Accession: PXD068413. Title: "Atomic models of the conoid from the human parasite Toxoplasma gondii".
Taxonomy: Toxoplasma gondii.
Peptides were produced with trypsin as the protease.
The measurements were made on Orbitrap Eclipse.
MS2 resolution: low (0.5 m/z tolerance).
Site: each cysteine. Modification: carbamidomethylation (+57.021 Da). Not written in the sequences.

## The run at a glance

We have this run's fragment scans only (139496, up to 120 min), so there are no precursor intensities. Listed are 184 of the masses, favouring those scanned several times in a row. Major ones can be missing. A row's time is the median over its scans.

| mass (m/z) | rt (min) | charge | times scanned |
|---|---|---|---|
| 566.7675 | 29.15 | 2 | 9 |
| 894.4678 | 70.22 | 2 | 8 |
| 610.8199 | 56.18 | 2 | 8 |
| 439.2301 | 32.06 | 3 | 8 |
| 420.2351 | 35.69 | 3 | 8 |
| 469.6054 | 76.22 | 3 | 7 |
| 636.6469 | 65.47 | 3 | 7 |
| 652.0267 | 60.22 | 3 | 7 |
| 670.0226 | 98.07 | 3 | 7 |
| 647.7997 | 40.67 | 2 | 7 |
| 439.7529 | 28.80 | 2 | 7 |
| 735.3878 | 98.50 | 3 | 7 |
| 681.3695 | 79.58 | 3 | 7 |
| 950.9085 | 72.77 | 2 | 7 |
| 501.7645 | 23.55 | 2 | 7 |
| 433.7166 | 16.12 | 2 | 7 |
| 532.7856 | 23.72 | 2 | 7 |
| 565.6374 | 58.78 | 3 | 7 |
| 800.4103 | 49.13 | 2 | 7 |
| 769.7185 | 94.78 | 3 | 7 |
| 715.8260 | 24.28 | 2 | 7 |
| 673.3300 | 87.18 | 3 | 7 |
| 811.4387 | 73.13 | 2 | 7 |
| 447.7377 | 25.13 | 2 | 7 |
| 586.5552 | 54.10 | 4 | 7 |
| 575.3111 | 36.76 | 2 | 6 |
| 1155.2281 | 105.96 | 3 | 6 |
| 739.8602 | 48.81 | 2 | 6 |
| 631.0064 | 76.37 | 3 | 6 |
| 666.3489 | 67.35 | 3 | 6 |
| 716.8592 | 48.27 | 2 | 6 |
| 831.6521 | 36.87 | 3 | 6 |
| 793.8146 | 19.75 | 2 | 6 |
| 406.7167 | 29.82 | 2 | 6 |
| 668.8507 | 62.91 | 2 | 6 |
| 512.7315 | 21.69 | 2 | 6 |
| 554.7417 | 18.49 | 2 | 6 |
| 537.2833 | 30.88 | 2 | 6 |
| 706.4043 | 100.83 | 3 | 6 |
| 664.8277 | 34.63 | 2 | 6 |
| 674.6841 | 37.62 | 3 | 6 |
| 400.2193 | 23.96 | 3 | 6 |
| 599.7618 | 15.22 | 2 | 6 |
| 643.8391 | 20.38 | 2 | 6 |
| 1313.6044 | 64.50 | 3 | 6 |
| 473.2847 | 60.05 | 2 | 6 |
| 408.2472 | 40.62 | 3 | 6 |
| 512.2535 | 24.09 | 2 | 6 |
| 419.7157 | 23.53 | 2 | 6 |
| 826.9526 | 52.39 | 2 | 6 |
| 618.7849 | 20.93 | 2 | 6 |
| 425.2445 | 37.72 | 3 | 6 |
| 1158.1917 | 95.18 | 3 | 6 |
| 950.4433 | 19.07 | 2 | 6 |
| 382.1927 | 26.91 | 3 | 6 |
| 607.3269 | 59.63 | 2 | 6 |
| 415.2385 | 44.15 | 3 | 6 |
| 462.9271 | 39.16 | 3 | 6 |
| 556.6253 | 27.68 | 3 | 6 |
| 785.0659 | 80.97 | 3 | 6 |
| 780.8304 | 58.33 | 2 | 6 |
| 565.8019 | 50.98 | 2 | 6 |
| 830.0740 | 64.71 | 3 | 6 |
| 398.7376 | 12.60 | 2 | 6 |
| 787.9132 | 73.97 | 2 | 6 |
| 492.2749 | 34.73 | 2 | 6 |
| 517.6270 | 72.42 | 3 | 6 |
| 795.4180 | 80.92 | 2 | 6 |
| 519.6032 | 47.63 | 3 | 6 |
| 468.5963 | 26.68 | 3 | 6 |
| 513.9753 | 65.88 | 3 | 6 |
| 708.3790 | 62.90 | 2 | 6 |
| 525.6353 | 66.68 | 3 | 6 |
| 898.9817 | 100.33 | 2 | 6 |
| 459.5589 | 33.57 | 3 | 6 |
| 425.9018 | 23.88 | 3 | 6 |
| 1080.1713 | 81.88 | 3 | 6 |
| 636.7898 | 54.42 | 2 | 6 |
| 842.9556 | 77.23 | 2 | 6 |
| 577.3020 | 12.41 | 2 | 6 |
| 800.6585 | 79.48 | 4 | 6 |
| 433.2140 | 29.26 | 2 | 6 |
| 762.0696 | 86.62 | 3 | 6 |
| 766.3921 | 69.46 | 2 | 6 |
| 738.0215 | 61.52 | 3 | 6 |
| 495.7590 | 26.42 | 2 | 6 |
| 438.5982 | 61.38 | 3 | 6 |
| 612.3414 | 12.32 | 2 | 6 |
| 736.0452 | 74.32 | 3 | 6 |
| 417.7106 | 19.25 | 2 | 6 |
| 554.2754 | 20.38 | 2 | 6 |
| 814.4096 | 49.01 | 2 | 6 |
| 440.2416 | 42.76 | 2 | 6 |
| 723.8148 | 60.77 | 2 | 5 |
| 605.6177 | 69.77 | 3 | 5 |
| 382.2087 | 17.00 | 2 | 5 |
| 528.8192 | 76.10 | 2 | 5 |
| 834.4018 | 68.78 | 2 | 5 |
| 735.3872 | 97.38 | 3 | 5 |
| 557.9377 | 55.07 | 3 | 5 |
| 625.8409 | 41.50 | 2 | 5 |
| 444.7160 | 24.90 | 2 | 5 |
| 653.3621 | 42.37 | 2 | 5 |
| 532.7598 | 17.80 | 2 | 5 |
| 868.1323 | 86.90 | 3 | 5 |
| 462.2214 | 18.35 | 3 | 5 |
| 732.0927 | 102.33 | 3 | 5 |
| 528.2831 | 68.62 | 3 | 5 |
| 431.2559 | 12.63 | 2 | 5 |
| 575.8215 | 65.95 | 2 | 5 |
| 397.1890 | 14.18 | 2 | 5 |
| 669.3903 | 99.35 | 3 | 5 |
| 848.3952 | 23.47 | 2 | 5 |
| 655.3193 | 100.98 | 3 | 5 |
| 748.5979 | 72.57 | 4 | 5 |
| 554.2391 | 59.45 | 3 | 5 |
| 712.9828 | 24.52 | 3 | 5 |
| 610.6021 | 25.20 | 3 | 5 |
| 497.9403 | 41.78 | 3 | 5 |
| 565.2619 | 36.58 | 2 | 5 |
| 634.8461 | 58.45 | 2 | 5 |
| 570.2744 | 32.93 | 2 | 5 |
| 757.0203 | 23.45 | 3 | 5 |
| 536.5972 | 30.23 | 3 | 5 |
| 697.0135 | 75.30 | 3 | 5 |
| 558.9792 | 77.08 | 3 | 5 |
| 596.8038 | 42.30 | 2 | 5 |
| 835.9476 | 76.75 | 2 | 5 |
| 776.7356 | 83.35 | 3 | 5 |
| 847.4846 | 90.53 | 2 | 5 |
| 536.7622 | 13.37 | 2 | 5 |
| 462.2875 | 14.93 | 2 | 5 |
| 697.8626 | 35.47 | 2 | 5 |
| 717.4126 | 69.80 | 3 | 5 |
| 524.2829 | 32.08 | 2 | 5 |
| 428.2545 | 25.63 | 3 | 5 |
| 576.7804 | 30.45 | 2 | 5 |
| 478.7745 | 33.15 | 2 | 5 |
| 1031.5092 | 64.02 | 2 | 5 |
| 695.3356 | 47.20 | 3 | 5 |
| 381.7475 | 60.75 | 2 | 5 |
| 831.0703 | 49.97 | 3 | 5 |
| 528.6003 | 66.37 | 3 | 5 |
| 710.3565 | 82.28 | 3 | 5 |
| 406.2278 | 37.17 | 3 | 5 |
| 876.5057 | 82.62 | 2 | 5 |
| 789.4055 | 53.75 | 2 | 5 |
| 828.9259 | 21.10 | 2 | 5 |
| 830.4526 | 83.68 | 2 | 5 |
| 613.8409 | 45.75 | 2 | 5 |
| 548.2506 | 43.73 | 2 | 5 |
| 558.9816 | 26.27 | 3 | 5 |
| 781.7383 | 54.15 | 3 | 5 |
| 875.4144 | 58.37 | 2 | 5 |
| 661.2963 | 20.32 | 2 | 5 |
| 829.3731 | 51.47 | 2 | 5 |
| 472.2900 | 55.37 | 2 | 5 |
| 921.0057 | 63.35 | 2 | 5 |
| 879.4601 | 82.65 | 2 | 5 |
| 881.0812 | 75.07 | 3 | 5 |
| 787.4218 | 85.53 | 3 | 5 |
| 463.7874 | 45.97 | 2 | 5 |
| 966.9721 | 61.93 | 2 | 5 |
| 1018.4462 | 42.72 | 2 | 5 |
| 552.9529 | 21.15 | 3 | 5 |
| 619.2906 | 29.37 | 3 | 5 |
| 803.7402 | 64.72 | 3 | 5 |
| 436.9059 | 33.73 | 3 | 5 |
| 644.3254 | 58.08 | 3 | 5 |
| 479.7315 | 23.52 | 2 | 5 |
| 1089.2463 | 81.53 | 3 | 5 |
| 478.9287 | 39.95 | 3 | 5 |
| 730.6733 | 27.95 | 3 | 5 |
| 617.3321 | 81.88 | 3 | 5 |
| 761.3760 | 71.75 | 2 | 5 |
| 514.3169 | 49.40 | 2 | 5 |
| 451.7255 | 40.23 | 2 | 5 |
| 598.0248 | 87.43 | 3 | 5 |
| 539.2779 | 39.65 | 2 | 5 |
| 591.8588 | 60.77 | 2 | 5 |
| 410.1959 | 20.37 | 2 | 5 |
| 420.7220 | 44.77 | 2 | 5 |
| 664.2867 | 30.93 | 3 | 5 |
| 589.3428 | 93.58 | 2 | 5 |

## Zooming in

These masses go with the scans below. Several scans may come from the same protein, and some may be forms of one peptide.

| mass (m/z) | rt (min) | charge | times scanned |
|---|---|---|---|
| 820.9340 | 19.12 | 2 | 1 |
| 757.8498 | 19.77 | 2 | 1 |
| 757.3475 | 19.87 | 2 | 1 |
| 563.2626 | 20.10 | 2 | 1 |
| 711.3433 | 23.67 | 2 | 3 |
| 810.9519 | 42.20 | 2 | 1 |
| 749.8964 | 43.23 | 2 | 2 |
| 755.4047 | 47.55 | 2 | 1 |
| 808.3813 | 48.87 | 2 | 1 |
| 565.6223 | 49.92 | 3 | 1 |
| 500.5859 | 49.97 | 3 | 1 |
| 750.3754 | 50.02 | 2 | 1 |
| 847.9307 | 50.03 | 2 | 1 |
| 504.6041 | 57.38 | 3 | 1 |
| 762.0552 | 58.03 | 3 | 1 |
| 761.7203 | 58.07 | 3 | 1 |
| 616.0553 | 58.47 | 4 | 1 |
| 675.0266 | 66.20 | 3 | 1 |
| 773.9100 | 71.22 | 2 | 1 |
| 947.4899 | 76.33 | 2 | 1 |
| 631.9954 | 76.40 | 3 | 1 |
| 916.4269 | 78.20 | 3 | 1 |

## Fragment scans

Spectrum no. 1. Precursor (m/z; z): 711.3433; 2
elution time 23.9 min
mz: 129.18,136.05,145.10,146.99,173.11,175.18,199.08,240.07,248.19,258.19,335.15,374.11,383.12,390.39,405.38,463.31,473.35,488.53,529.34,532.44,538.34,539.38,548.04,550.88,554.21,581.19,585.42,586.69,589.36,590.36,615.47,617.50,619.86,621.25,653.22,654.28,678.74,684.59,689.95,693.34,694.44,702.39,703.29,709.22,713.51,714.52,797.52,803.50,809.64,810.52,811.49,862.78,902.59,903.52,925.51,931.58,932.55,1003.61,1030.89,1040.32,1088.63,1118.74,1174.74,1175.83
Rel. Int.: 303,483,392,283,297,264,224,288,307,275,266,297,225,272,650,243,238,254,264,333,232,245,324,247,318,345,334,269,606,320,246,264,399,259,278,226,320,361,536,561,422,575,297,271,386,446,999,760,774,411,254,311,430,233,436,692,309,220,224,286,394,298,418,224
Rank 1: SCSGVQTLGAATNR - 99%
Fragment assignments: 175.18: y1; 248.19: b2; 335.15: b3; 374.11: b4-H2O; 390.39: y3; 463.31: a5; 473.35: b5-H2O; 532.44: y5; 589.36: y6; 803.50: y8; 931.58: y9; 932.55: y9 iso1; 1174.74: y12; 1175.83: y12 iso1

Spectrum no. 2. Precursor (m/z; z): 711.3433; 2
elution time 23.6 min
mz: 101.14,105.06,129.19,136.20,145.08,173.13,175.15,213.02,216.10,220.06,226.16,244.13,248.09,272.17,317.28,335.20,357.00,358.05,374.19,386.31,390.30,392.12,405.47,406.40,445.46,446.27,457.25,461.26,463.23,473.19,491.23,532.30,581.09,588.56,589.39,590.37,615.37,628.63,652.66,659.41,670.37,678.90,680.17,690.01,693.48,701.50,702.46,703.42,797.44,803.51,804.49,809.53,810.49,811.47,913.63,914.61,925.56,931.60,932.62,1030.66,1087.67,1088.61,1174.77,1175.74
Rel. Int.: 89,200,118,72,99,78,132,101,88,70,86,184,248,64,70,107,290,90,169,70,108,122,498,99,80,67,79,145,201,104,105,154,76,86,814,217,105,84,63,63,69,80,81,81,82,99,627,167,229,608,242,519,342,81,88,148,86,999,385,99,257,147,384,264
Same precursor as scan 1 and at about the same time. The peaks in common include scan 1's b3, y1, y3, y5, y6, y8, y9 and y12.
Rank 1: SCSGVQTLGAATNR - 99%
Fragment assignments: 175.15: y1; 220.06: a2; 248.09: b2; 272.17: y2-NH3; 317.28: b3-H2O; 335.20: b3; 374.19: b4-H2O; 390.30: y3; 392.12: b4; 457.25: y9-H2O²⁺; 461.26: y4; 463.23: a5; 473.19: b5-H2O; 491.23: b5; 532.30: y5; 589.39: y6; 590.37: y6 iso1; 803.51: y8; 804.49: y8 iso1; 931.60: y9; 932.62: y9 iso1; 1030.66: y10; 1087.67: y11; 1088.61: y11 iso1; 1174.77: y12; 1175.74: y12 iso1

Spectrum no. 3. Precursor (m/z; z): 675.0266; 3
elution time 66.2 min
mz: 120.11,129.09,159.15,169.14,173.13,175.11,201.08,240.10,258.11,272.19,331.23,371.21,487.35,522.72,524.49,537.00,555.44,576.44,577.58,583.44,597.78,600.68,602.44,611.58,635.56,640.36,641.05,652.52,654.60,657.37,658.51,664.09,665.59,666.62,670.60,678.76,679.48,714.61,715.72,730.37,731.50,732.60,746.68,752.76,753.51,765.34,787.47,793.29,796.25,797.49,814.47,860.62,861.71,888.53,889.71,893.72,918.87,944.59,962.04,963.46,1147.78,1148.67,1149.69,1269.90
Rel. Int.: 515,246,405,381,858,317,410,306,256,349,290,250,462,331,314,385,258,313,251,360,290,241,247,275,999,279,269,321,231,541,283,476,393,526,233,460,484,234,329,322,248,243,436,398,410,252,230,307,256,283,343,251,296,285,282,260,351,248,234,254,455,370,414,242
Rank 1: VSANFFSPEQSLIAQQKK picked at isotope +1 - 98%
Fragment assignments: 120.11: F immonium; 129.09: y1-H2O; 159.15: a2; 169.14: b2-H2O; 240.10: b3-H2O; 258.11: b3; 522.72: y9²⁺; 597.78: b11²⁺; 602.44: y5; 635.56: y11²⁺; 654.60: b12²⁺; 678.76: y12²⁺; 715.72: y6; 746.68: b14²⁺; 752.76: y13²⁺; 753.51: b7; 918.87: y16²⁺; 962.04: y17²⁺; 1269.90: y11

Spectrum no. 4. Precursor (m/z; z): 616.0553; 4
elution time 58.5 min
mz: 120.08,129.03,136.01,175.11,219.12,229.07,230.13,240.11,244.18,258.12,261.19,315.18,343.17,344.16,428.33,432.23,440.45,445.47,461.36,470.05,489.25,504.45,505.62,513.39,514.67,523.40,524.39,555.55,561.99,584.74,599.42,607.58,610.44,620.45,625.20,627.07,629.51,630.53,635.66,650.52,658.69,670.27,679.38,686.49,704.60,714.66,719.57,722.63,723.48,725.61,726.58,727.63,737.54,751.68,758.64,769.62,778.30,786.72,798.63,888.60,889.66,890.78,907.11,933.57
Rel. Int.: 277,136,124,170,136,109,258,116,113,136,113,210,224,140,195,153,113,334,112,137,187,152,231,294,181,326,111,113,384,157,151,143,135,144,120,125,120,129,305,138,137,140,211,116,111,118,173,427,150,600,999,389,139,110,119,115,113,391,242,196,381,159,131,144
Rank 1: VFQEQEEGASSFLEETHPLRK - 99%
Fragment assignments: 120.08: F immonium; 219.12: a2; 229.07: b2-H2O; 513.39: y4; 561.99: y9²⁺; 635.66: y10²⁺; 650.52: y5; 722.63: y12²⁺; 726.58: b13²⁺; 786.72: y14²⁺

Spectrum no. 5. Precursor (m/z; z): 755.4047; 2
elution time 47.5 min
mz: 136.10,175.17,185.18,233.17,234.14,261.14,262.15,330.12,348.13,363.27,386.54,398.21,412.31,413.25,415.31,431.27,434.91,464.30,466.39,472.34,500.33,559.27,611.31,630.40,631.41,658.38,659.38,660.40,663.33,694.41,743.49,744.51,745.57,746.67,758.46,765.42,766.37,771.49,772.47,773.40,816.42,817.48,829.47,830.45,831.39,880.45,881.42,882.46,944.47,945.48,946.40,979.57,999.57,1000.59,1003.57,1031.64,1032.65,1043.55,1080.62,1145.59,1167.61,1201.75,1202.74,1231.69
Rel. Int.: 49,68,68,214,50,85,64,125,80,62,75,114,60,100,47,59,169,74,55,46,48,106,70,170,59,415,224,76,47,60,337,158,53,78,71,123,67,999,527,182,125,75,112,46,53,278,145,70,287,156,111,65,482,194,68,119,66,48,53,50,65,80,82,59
Rank 1: IALNVPASAAQPSDR - 80%; something else - 20%
Fragment assignments: 175.17: y1; 185.18: b2; 412.31: b4; 500.33: y10²⁺; 663.33: y13²⁺; 831.39: y8; 880.45: a10; 999.57: y10; 1000.59: y10 iso1; 1080.62: y11-H2O; 1202.74: b13-H2O

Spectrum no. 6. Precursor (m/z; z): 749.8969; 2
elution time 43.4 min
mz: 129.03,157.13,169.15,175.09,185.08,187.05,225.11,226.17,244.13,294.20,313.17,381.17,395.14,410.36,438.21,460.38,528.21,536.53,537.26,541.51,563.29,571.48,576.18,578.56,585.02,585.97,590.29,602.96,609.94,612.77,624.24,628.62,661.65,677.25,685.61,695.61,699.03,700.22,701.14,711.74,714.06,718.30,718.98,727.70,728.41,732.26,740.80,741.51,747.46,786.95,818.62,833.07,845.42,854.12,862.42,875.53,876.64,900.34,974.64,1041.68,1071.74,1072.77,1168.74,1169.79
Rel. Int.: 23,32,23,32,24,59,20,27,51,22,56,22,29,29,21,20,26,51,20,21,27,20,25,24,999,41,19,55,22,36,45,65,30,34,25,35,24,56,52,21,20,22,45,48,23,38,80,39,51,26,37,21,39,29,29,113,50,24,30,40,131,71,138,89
Rank 1: SGVSPPVGASAETIAR - 98%
Fragment assignments: 157.13: y1-H2O; 175.09: y1; 226.17: b3-H2O; 244.13: b3; 313.17: b4-H2O; 460.38: y4; 585.02: y12²⁺; 747.46: y7; 818.62: y8; 875.53: y9; 876.64: y9 iso1; 974.64: y10; 1071.74: y11; 1072.77: y11 iso1; 1168.74: y12; 1169.79: y12 iso1

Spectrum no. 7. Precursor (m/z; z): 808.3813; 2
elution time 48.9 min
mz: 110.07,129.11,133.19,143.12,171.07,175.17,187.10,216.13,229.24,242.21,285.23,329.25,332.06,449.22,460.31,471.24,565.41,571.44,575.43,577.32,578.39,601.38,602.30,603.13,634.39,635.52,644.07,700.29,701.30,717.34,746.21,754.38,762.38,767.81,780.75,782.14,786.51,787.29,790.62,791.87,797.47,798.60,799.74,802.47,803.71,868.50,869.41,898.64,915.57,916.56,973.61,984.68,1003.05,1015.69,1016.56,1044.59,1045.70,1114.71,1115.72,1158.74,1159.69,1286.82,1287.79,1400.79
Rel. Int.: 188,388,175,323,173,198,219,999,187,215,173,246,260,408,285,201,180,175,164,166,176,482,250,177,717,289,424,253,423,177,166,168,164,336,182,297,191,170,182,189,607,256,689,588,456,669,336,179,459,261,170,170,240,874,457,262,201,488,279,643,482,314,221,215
Rank 1: GINGCVFAYGQTGSGK - 99%
Fragment assignments: 129.11: y1-H2O; 143.12: a2; 171.07: b2; 187.10: y2-NH3; 285.23: b3; 449.22: y5; 577.32: y6; 601.38: b6; 602.30: b6 iso1; 634.39: y7; 635.52: y7 iso1; 797.47: y8; 798.60: y8 iso1; 799.74: precursor-H2O²⁺; 802.47: b8-NH3; 868.50: y9; 869.41: y9 iso1; 1015.69: y10; 1016.56: y10 iso1; 1114.71: y11; 1115.72: y11 iso1

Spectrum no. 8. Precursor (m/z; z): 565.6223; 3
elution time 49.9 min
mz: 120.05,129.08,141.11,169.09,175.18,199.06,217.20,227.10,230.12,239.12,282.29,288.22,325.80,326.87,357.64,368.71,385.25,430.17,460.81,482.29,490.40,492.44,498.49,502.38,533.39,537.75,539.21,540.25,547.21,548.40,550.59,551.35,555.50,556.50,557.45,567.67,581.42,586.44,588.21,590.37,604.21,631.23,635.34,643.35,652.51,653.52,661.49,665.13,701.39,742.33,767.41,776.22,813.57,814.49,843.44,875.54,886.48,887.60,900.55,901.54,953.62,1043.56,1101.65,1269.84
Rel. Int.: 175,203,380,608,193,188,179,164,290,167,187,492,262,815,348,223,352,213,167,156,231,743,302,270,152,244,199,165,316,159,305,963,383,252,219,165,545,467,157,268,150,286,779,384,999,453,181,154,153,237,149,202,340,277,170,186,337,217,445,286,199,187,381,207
Rank 1: THSIM[+15.9949]GVADDPGILPR - 99%
Fragment assignments: 175.18: y1; 239.12: b2; 326.87: y6²⁺; 385.25: y3; 498.49: y4; 555.50: y5; 586.44: b5; 590.37: b12-H2O²⁺; 643.35: b6; 652.51: y6; 653.52: y6 iso1; 742.33: b7; 767.41: y7; 813.57: b8; 953.62: y9; 1043.56: b10

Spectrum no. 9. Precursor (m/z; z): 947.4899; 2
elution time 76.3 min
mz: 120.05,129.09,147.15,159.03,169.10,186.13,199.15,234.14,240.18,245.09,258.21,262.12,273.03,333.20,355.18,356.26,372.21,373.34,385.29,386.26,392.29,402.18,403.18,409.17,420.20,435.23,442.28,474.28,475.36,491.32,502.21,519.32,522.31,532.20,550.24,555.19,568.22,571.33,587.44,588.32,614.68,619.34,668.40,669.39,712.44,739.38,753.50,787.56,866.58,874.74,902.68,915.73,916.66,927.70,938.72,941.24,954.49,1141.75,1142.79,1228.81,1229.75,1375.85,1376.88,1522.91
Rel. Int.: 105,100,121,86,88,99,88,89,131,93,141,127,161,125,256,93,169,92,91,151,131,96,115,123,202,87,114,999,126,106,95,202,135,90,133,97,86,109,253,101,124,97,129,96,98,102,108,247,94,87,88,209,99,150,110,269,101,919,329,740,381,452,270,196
Rank 1: VSANFFSPEQSLIAQQK - 99%
Fragment assignments: 120.05: F immonium; 129.09: y1-H2O; 147.15: y1; 169.10: b2-H2O; 240.18: b3-H2O; 258.21: b3; 355.18: b4-NH3; 372.21: b4; 385.29: y3-H2O; 386.26: y3-NH3; 403.18: y3; 474.28: y4; 475.36: y4 iso1; 491.32: a5; 502.21: b5-NH3; 519.32: b5; 571.33: y10²⁺; 587.44: y5; 588.32: y5 iso1; 753.50: b7; 787.56: y7; 915.73: y8; 916.66: y8 iso1; 938.72: precursor-H2O²⁺; 1141.75: y10; 1142.79: y10 iso1; 1228.81: y11; 1229.75: y11 iso1; 1375.85: y12; 1376.88: y12 iso1; 1522.91: y13

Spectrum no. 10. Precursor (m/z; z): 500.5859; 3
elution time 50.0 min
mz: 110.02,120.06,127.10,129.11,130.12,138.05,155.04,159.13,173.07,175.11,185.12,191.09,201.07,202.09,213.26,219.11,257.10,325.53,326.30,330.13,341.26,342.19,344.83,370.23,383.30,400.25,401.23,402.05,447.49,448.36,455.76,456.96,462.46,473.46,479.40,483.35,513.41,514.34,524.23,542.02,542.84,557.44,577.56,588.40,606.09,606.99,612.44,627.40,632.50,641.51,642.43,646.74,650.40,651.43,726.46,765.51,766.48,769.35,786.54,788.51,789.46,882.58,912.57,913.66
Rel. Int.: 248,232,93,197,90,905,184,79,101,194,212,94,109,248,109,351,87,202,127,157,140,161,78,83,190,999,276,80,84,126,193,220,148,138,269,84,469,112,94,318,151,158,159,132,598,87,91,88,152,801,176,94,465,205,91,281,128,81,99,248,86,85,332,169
Rank 1: AM[+15.9949]AGAGLFDHLPQR - 99%
Fragment assignments: 110.02: H immonium; 120.06: F immonium; 175.11: y1; 191.09: a2; 201.07: b2-H2O; 219.11: b2; 383.30: y6²⁺ or y3-NH3; 400.25: y3; 401.23: y3 iso1; 456.96: y7²⁺; 513.41: y4 or y8²⁺; 542.02: y9²⁺; 577.56: y10²⁺; 588.40: b7; 606.09: y11²⁺; 641.51: y12²⁺; 650.40: y5; 651.43: y5 iso1; 765.51: y6; 766.48: y6 iso1; 912.57: y7; 913.66: y7 iso1

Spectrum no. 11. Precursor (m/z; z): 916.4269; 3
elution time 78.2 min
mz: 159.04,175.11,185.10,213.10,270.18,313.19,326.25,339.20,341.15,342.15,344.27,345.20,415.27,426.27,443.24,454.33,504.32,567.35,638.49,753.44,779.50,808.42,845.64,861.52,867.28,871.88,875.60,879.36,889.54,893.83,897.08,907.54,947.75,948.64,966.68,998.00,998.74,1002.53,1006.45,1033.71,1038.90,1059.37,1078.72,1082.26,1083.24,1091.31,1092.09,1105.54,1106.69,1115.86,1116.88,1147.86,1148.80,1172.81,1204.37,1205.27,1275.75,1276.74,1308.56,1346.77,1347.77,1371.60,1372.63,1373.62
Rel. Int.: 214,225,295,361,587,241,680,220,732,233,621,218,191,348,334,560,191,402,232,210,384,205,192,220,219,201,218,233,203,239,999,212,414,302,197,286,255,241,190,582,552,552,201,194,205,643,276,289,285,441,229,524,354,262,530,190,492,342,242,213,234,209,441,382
Rank 1: DPGALLDATGM[+15.9949]DDLAGLDDNKEESIR - 99%
Fragment assignments: 175.11: y1; 185.10: a2; 213.10: b2; 270.18: b3; 313.19: a4; 341.15: b4; 454.33: b5; 504.32: y4; 567.35: b6; 638.49: y11²⁺; 753.44: b8; 845.64: y15²⁺; 875.60: y7; 879.36: b18²⁺; 947.75: y17²⁺; 998.00: y18²⁺; 1033.71: y19²⁺; 1082.26: y20-H2O²⁺; 1091.31: y20²⁺; 1105.54: y9; 1147.86: y21²⁺; 1204.37: y22²⁺; 1275.75: y11; 1276.74: y11 iso1; 1346.77: y12

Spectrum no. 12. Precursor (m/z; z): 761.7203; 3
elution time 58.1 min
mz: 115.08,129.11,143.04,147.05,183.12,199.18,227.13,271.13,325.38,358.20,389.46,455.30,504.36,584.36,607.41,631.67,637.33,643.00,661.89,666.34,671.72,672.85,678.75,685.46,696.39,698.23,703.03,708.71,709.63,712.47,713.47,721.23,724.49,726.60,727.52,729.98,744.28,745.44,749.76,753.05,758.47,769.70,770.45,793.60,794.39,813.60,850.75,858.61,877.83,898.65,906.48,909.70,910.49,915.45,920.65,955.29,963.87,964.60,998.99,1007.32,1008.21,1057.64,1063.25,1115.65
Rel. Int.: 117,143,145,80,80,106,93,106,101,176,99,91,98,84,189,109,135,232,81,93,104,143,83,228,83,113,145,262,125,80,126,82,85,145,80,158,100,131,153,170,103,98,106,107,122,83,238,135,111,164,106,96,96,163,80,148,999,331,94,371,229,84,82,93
Rank 1: AAQSPENNEEVQQLKIDLEK - 99%
Fragment assignments: 115.08: a2; 129.11: y1-H2O; 143.04: b2; 147.05: y1; 271.13: b3; 358.20: b4; 455.30: b5; 504.36: y4; 584.36: b6; 607.41: y10²⁺; 698.23: b7; 713.47: b13²⁺; 745.44: y6; 793.60: y13²⁺; 794.39: b8-H2O; 850.75: y14²⁺; 858.61: y7; 915.45: y15²⁺; 963.87: y16²⁺; 1007.32: y17²⁺

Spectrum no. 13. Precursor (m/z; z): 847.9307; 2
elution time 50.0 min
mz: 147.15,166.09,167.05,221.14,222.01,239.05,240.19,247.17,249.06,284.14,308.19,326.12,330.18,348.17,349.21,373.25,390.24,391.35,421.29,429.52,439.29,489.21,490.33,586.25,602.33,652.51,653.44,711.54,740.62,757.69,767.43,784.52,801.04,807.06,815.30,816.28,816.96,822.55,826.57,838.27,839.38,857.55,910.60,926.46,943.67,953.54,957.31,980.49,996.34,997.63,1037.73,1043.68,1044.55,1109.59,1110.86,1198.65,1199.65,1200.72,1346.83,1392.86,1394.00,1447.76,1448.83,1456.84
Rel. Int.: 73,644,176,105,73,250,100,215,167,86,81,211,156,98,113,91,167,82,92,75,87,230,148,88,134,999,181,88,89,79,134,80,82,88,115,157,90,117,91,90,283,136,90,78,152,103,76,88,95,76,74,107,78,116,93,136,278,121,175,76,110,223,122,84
Same neutral mass as scan 8, in a different charge state and at about the same time. Recurring here: that scan's b2, b5, y6, y7 and y9.
Rank 1: THSIM[+15.9949]GVADDPGILPR - 90%
Fragment assignments: 221.14: b2-H2O; 239.05: b2; 308.19: b3-H2O; 326.12: b3; 421.29: b4-H2O; 439.29: b4; 586.25: b5; 652.51: y6; 653.44: y6 iso1; 767.43: y7; 953.54: y9; 1109.59: y11; 1456.84: y14

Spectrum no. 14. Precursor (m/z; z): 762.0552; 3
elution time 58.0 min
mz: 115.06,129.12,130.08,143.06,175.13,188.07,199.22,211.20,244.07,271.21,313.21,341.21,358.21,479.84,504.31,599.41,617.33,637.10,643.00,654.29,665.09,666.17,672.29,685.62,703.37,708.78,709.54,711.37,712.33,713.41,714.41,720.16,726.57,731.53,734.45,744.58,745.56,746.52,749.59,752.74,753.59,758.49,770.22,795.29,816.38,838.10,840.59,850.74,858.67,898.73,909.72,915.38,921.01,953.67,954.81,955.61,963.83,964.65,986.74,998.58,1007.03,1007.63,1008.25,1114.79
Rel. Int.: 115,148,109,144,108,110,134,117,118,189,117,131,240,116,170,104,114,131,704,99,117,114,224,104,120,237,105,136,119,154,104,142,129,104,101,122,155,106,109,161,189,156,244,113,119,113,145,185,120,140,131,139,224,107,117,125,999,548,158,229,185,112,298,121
Rank 1: AAQSPENNEEVQQLKIDLEK picked at isotope +1 - 99%
Fragment assignments: 115.06: a2; 129.12: y1-H2O; 143.06: b2; 271.21: b3; 341.21: b4-NH3; 358.21: b4; 504.31: y4; 599.41: y5-H2O; 617.33: y5; 643.00: y16³⁺; 713.41: b13²⁺; 745.56: y6; 840.59: y7-H2O; 850.74: y14²⁺; 858.67: y7; 963.83: y16²⁺; 986.74: y8; 1007.03: y17²⁺; 1114.79: y9

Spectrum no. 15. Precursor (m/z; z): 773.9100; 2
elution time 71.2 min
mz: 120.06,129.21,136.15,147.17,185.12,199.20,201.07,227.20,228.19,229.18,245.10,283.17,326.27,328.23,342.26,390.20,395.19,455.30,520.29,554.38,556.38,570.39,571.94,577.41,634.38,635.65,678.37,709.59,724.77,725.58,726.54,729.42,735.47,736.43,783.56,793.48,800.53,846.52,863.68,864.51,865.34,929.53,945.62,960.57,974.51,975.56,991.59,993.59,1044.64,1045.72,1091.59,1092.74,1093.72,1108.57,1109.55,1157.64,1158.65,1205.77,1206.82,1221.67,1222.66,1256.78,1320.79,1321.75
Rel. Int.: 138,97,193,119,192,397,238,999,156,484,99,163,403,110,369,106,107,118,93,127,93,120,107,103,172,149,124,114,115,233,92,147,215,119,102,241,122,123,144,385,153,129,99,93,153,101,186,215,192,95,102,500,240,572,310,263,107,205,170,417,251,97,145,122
Rank 1: DLLLTQQTGGPFEK - 99%
Fragment assignments: 120.06: F immonium; 129.21: y1-H2O; 147.17: y1; 229.18: b2; 342.26: b3; 455.30: b4; 520.29: y4; 556.38: b5; 577.41: y5; 634.38: y6; 735.47: y7; 736.43: y7 iso1; 846.52: y8-NH3; 974.51: y9-NH3; 975.56: y9-NH3 iso1; 991.59: y9; 1092.74: y10; 1093.72: y10 iso1; 1205.77: y11; 1206.82: y11 iso1

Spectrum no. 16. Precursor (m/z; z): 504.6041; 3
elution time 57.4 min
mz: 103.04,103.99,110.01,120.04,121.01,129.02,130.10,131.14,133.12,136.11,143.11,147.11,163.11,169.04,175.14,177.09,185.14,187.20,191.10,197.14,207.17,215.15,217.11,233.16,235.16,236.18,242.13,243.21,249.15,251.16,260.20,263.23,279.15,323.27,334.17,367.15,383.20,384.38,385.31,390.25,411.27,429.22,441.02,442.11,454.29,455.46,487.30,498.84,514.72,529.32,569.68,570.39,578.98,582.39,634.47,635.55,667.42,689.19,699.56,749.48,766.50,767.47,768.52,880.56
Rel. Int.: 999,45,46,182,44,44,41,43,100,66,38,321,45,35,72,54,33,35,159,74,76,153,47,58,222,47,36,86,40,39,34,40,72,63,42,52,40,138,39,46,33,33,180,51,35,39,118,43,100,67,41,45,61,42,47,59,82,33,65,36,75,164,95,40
Rank 1: EILEFLGQQHAAR - 99%
Fragment assignments: 110.01: H immonium; 120.04: F immonium; 175.14: y1; 215.15: a2; 243.21: b2; 384.38: y7²⁺; 441.02: y8²⁺; 454.29: y4; 514.72: y9²⁺; 578.98: y10²⁺; 582.39: y5; 635.55: y11²⁺; 767.47: y7; 768.52: y7 iso1; 880.56: y8

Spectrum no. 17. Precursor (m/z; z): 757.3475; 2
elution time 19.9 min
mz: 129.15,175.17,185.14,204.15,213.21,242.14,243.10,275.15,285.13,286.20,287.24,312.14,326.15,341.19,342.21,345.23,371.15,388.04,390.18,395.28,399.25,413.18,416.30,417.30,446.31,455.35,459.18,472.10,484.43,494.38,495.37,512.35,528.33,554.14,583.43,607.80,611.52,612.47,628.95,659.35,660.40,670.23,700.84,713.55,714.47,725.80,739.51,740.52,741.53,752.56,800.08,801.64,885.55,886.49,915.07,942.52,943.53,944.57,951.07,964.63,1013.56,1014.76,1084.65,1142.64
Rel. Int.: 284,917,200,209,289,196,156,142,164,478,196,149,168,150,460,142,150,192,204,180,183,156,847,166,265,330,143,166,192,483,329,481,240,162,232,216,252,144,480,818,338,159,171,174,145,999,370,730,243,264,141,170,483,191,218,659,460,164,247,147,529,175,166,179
Rank 1: GDISGAAGPEPGDQSR - 99%
Fragment assignments: 175.17: y1; 286.20: b3; 345.23: a4; 390.18: y3; 659.35: y6; 660.40: y6 iso1; 885.55: y8; 886.49: y8 iso1; 942.52: y9; 943.53: y9 iso1; 1013.56: y10; 1014.76: y10 iso1; 1084.65: y11

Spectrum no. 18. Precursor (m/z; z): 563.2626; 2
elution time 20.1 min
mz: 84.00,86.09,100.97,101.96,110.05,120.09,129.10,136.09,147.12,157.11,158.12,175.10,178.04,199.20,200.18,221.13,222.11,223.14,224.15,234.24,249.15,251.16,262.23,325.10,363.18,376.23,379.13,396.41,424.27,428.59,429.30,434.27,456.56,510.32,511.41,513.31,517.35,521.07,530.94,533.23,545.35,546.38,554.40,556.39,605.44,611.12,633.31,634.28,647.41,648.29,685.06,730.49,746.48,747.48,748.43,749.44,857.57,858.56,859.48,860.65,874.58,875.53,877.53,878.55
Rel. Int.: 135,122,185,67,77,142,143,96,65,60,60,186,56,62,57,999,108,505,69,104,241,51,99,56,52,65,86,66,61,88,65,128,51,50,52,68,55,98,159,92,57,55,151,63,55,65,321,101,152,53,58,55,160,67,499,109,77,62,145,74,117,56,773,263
Rank 1: TFEDGSNISR - 99%
Fragment assignments: 86.09: L/I immonium; 120.09: F immonium; 157.11: y1-H2O; 158.12: y1-NH3; 175.10: y1; 221.13: a2; 249.15: b2; 262.23: y2; 554.40: precursor-H2O²⁺; 633.31: y6; 634.28: y6 iso1; 748.43: y7; 749.44: y7 iso1; 859.48: y8-H2O; 860.65: y8-H2O iso1; 877.53: y8; 878.55: y8 iso1

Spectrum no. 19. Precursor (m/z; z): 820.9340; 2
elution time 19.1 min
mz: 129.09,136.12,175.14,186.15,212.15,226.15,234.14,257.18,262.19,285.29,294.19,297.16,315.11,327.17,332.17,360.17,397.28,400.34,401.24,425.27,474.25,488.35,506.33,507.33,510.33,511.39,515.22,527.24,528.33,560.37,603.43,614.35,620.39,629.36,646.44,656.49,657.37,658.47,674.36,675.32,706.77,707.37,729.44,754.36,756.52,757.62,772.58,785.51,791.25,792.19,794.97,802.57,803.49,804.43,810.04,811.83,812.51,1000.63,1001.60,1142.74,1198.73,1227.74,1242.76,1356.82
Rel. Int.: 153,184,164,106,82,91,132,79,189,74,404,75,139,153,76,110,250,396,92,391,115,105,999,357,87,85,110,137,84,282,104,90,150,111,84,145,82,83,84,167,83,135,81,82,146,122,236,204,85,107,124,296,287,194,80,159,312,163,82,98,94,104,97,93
Rank 1: GGAVENLEVKEDPKR - 98%
Fragment assignments: 175.14: y1; 186.15: b3; 257.18: a4; 400.34: y3; 401.24: y3 iso1; 510.33: b6-H2O; 515.22: y4; 614.35: y10²⁺; 772.58: y6; 811.83: precursor-H2O²⁺; 1000.63: y8; 1001.60: y8 iso1; 1227.74: y10; 1356.82: y11

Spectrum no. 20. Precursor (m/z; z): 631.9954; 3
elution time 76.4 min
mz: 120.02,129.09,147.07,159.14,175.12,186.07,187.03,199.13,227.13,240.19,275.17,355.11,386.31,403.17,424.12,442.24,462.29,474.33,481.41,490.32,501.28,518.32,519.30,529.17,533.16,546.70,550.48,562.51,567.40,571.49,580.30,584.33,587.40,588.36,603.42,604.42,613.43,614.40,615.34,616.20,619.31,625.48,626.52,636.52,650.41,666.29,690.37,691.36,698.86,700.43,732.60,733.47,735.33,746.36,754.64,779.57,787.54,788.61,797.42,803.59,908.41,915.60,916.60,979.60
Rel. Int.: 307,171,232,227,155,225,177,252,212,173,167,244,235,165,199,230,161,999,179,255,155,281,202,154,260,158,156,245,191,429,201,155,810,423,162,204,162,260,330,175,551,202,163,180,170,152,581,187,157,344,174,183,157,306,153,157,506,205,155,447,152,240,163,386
Same neutral mass as scan 9, at another charge and at about the same time. The peaks in common include that scan's y1, y3, y4, y5, y7, y8 and y10²⁺.
Rank 1: VSANFFSPEQSLIAQQK - 99%
Fragment assignments: 120.02: F immonium; 147.07: y1; 159.14: a2; 240.19: b3-H2O; 275.17: y2; 403.17: y3; 474.33: y4; 481.41: b9-H2O²⁺; 490.32: b9²⁺; 501.28: b5-H2O; 571.49: y10²⁺; 587.40: y5; 666.29: b6; 700.43: y6; 746.36: b14²⁺; 787.54: y7; 788.61: y7 iso1; 915.60: y8; 916.60: y8 iso1; 979.60: b9

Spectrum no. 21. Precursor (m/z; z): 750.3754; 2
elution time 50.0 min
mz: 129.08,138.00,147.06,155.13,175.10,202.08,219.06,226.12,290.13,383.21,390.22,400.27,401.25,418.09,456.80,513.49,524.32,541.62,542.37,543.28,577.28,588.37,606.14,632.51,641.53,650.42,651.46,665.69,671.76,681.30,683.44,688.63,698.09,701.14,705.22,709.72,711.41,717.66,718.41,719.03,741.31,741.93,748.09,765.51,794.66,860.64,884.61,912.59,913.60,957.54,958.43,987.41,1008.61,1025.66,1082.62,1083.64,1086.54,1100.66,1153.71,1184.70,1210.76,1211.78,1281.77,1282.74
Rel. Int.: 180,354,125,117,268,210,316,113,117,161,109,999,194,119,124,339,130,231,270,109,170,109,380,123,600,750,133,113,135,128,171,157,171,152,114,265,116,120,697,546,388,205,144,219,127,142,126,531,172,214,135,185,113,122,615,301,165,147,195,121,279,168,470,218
Same neutral mass as scan 10, at another charge and at about the same time. Shared peaks include scan 10's b7, y1, y5, y6, y7, y7²⁺, y11²⁺ and y12²⁺.
Rank 1: AM[+15.9949]AGAGLFDHLPQR - 99%
Fragment assignments: 175.10: y1; 219.06: b2; 290.13: b3; 390.22: a5; 400.27: y3 or b5-H2O; 456.80: y7²⁺; 513.49: y4 or y8²⁺; 588.37: b7; 606.14: y11²⁺; 632.51: y5-H2O or y12-H2O²⁺; 641.53: y12²⁺; 650.42: y5; 651.46: y5 iso1; 741.31: precursor-H2O²⁺; 765.51: y6; 912.59: y7; 913.60: y7 iso1; 987.41: b10; 1008.61: y8-NH3; 1025.66: y8; 1082.62: y9; 1083.64: y9 iso1; 1100.66: b11; 1153.71: y10; 1210.76: y11; 1211.78: y11 iso1; 1281.77: y12; 1282.74: y12 iso1

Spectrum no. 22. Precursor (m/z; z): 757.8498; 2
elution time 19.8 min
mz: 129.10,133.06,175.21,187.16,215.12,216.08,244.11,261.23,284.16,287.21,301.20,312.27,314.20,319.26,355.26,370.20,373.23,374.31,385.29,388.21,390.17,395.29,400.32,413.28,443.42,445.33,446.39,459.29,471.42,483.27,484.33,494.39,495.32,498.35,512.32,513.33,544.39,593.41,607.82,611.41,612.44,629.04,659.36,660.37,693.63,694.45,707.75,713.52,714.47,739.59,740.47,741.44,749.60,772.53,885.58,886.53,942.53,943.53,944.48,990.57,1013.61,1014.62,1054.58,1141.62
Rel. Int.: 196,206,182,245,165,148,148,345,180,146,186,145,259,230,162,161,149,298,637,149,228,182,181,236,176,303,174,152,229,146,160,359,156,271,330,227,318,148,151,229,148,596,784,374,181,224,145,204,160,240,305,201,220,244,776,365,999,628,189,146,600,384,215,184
Rank 1: GDISGAAGPEPGDQSR picked at isotope +1 - 90%
Fragment assignments: 175.21: y1; 355.26: b4-H2O; 373.23: b4; 390.17: y3; 443.42: y8²⁺; 483.27: b6-H2O; 544.39: a7 or y5-H2O; 611.41: b8-H2O; 659.36: y6; 660.37: y6 iso1; 885.58: y8; 886.53: y8 iso1; 942.53: y9; 943.53: y9 iso1; 1013.61: y10; 1014.62: y10 iso1; 1141.62: y12

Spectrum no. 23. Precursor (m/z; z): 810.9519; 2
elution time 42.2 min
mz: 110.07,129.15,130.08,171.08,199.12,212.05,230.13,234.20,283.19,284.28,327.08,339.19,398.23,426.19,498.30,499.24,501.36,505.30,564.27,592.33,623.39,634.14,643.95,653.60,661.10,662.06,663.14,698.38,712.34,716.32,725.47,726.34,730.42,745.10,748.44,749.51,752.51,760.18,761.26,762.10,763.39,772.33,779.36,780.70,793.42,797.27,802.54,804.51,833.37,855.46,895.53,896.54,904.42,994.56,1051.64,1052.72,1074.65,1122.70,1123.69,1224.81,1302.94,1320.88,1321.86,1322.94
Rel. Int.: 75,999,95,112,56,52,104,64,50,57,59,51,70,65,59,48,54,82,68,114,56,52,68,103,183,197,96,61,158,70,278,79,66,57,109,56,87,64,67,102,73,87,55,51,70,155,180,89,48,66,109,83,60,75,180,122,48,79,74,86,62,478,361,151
Rank 1: ATKPTAGVFGVSGTLSK - 99%
Fragment assignments: 129.15: y1-H2O; 234.20: y2; 283.19: b3-H2O; 284.28: b3-NH3; 398.23: b4; 505.30: y5; 592.33: y6; 661.10: y14²⁺; 698.38: a8; 730.42: y8-H2O; 748.44: y8; 749.51: y8 iso1; 855.46: b9-H2O; 895.53: y9; 994.56: y10; 1051.64: y11; 1052.72: y11 iso1; 1122.70: y12; 1320.88: y14; 1321.86: y14 iso1

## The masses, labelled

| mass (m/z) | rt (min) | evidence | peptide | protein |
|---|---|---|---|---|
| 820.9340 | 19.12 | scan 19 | GGAVENLEVKEDPKR | Kinesin heavy chain, putative (A0A125YU28) |
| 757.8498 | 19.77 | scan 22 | GDISGAAGPEPGDQSR picked at isotope +1 | Uncharacterized protein (A0A7J6K555) |
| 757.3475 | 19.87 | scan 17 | GDISGAAGPEPGDQSR | Uncharacterized protein (A0A7J6K555) |
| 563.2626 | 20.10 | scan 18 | TFEDGSNISR | Kinesin heavy chain, putative (A0A125YU28) |
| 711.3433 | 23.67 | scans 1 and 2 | SCSGVQTLGAATNR | Uncharacterized protein (A0A7J6K555) |
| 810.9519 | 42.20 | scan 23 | ATKPTAGVFGVSGTLSK | Kinesin heavy chain, putative (A0A125YU28) |
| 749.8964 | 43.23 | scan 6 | SGVSPPVGASAETIAR | Uncharacterized protein (A0A7J6K555) |
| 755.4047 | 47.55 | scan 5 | IALNVPASAAQPSDR (uncertain) | Uncharacterized protein (A0A7J6K555), if the peptide is right |
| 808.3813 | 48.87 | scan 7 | GINGCVFAYGQTGSGK | Kinesin heavy chain, putative (A0A125YU28) |
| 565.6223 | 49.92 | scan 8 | THSIM[+15.9949]GVADDPGILPR | Kinesin heavy chain, putative (A0A125YU28) |
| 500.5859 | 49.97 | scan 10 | AM[+15.9949]AGAGLFDHLPQR | Kinesin heavy chain, putative (A0A125YU28) |
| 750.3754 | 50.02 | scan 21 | AM[+15.9949]AGAGLFDHLPQR | Kinesin heavy chain, putative (A0A125YU28) |
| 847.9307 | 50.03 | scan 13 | THSIM[+15.9949]GVADDPGILPR | Kinesin heavy chain, putative (A0A125YU28) |
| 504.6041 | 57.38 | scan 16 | EILEFLGQQHAAR | Uncharacterized protein (A0A7J6K555) |
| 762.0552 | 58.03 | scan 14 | AAQSPENNEEVQQLKIDLEK picked at isotope +1 | Kinesin heavy chain, putative (A0A125YU28) |
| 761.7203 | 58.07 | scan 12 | AAQSPENNEEVQQLKIDLEK | Kinesin heavy chain, putative (A0A125YU28) |
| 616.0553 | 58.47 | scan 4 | VFQEQEEGASSFLEETHPLRK | Uncharacterized protein (A0A7J6K555) |
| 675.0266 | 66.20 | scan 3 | VSANFFSPEQSLIAQQKK picked at isotope +1 | Kinesin heavy chain, putative (A0A125YU28) |
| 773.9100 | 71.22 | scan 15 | DLLLTQQTGGPFEK | Uncharacterized protein (A0A7J6K555) |
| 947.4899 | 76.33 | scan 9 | VSANFFSPEQSLIAQQK | Kinesin heavy chain, putative (A0A125YU28) |
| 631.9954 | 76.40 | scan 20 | VSANFFSPEQSLIAQQK | Kinesin heavy chain, putative (A0A125YU28) |
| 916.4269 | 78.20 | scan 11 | DPGALLDATGM[+15.9949]DDLAGLDDNKEESIR | Kinesin heavy chain, putative (A0A125YU28) |

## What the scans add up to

- Scans 1, 2, 4, 6, 15, 16, 17 and 22: 6 peptides of Uncharacterized protein (TGRH88_080630, A0A7J6K555). These scans cover residues 159-174, 245-260, 268-288, 399-425 and 448-461 of its 567 residues. Scan 5 may belong here too.
- Scans 3, 7, 8, 9, 10, 11, 12, 13, 14, 18, 19, 20, 21 and 23: 10 peptides of Kinesin heavy chain, putative (TGME49_273560, A0A125YU28). These scans cover residues 8-33, 137-168, 241-255, 311-320, 444-461, 472-505 and 517-533 of its 1641 residues.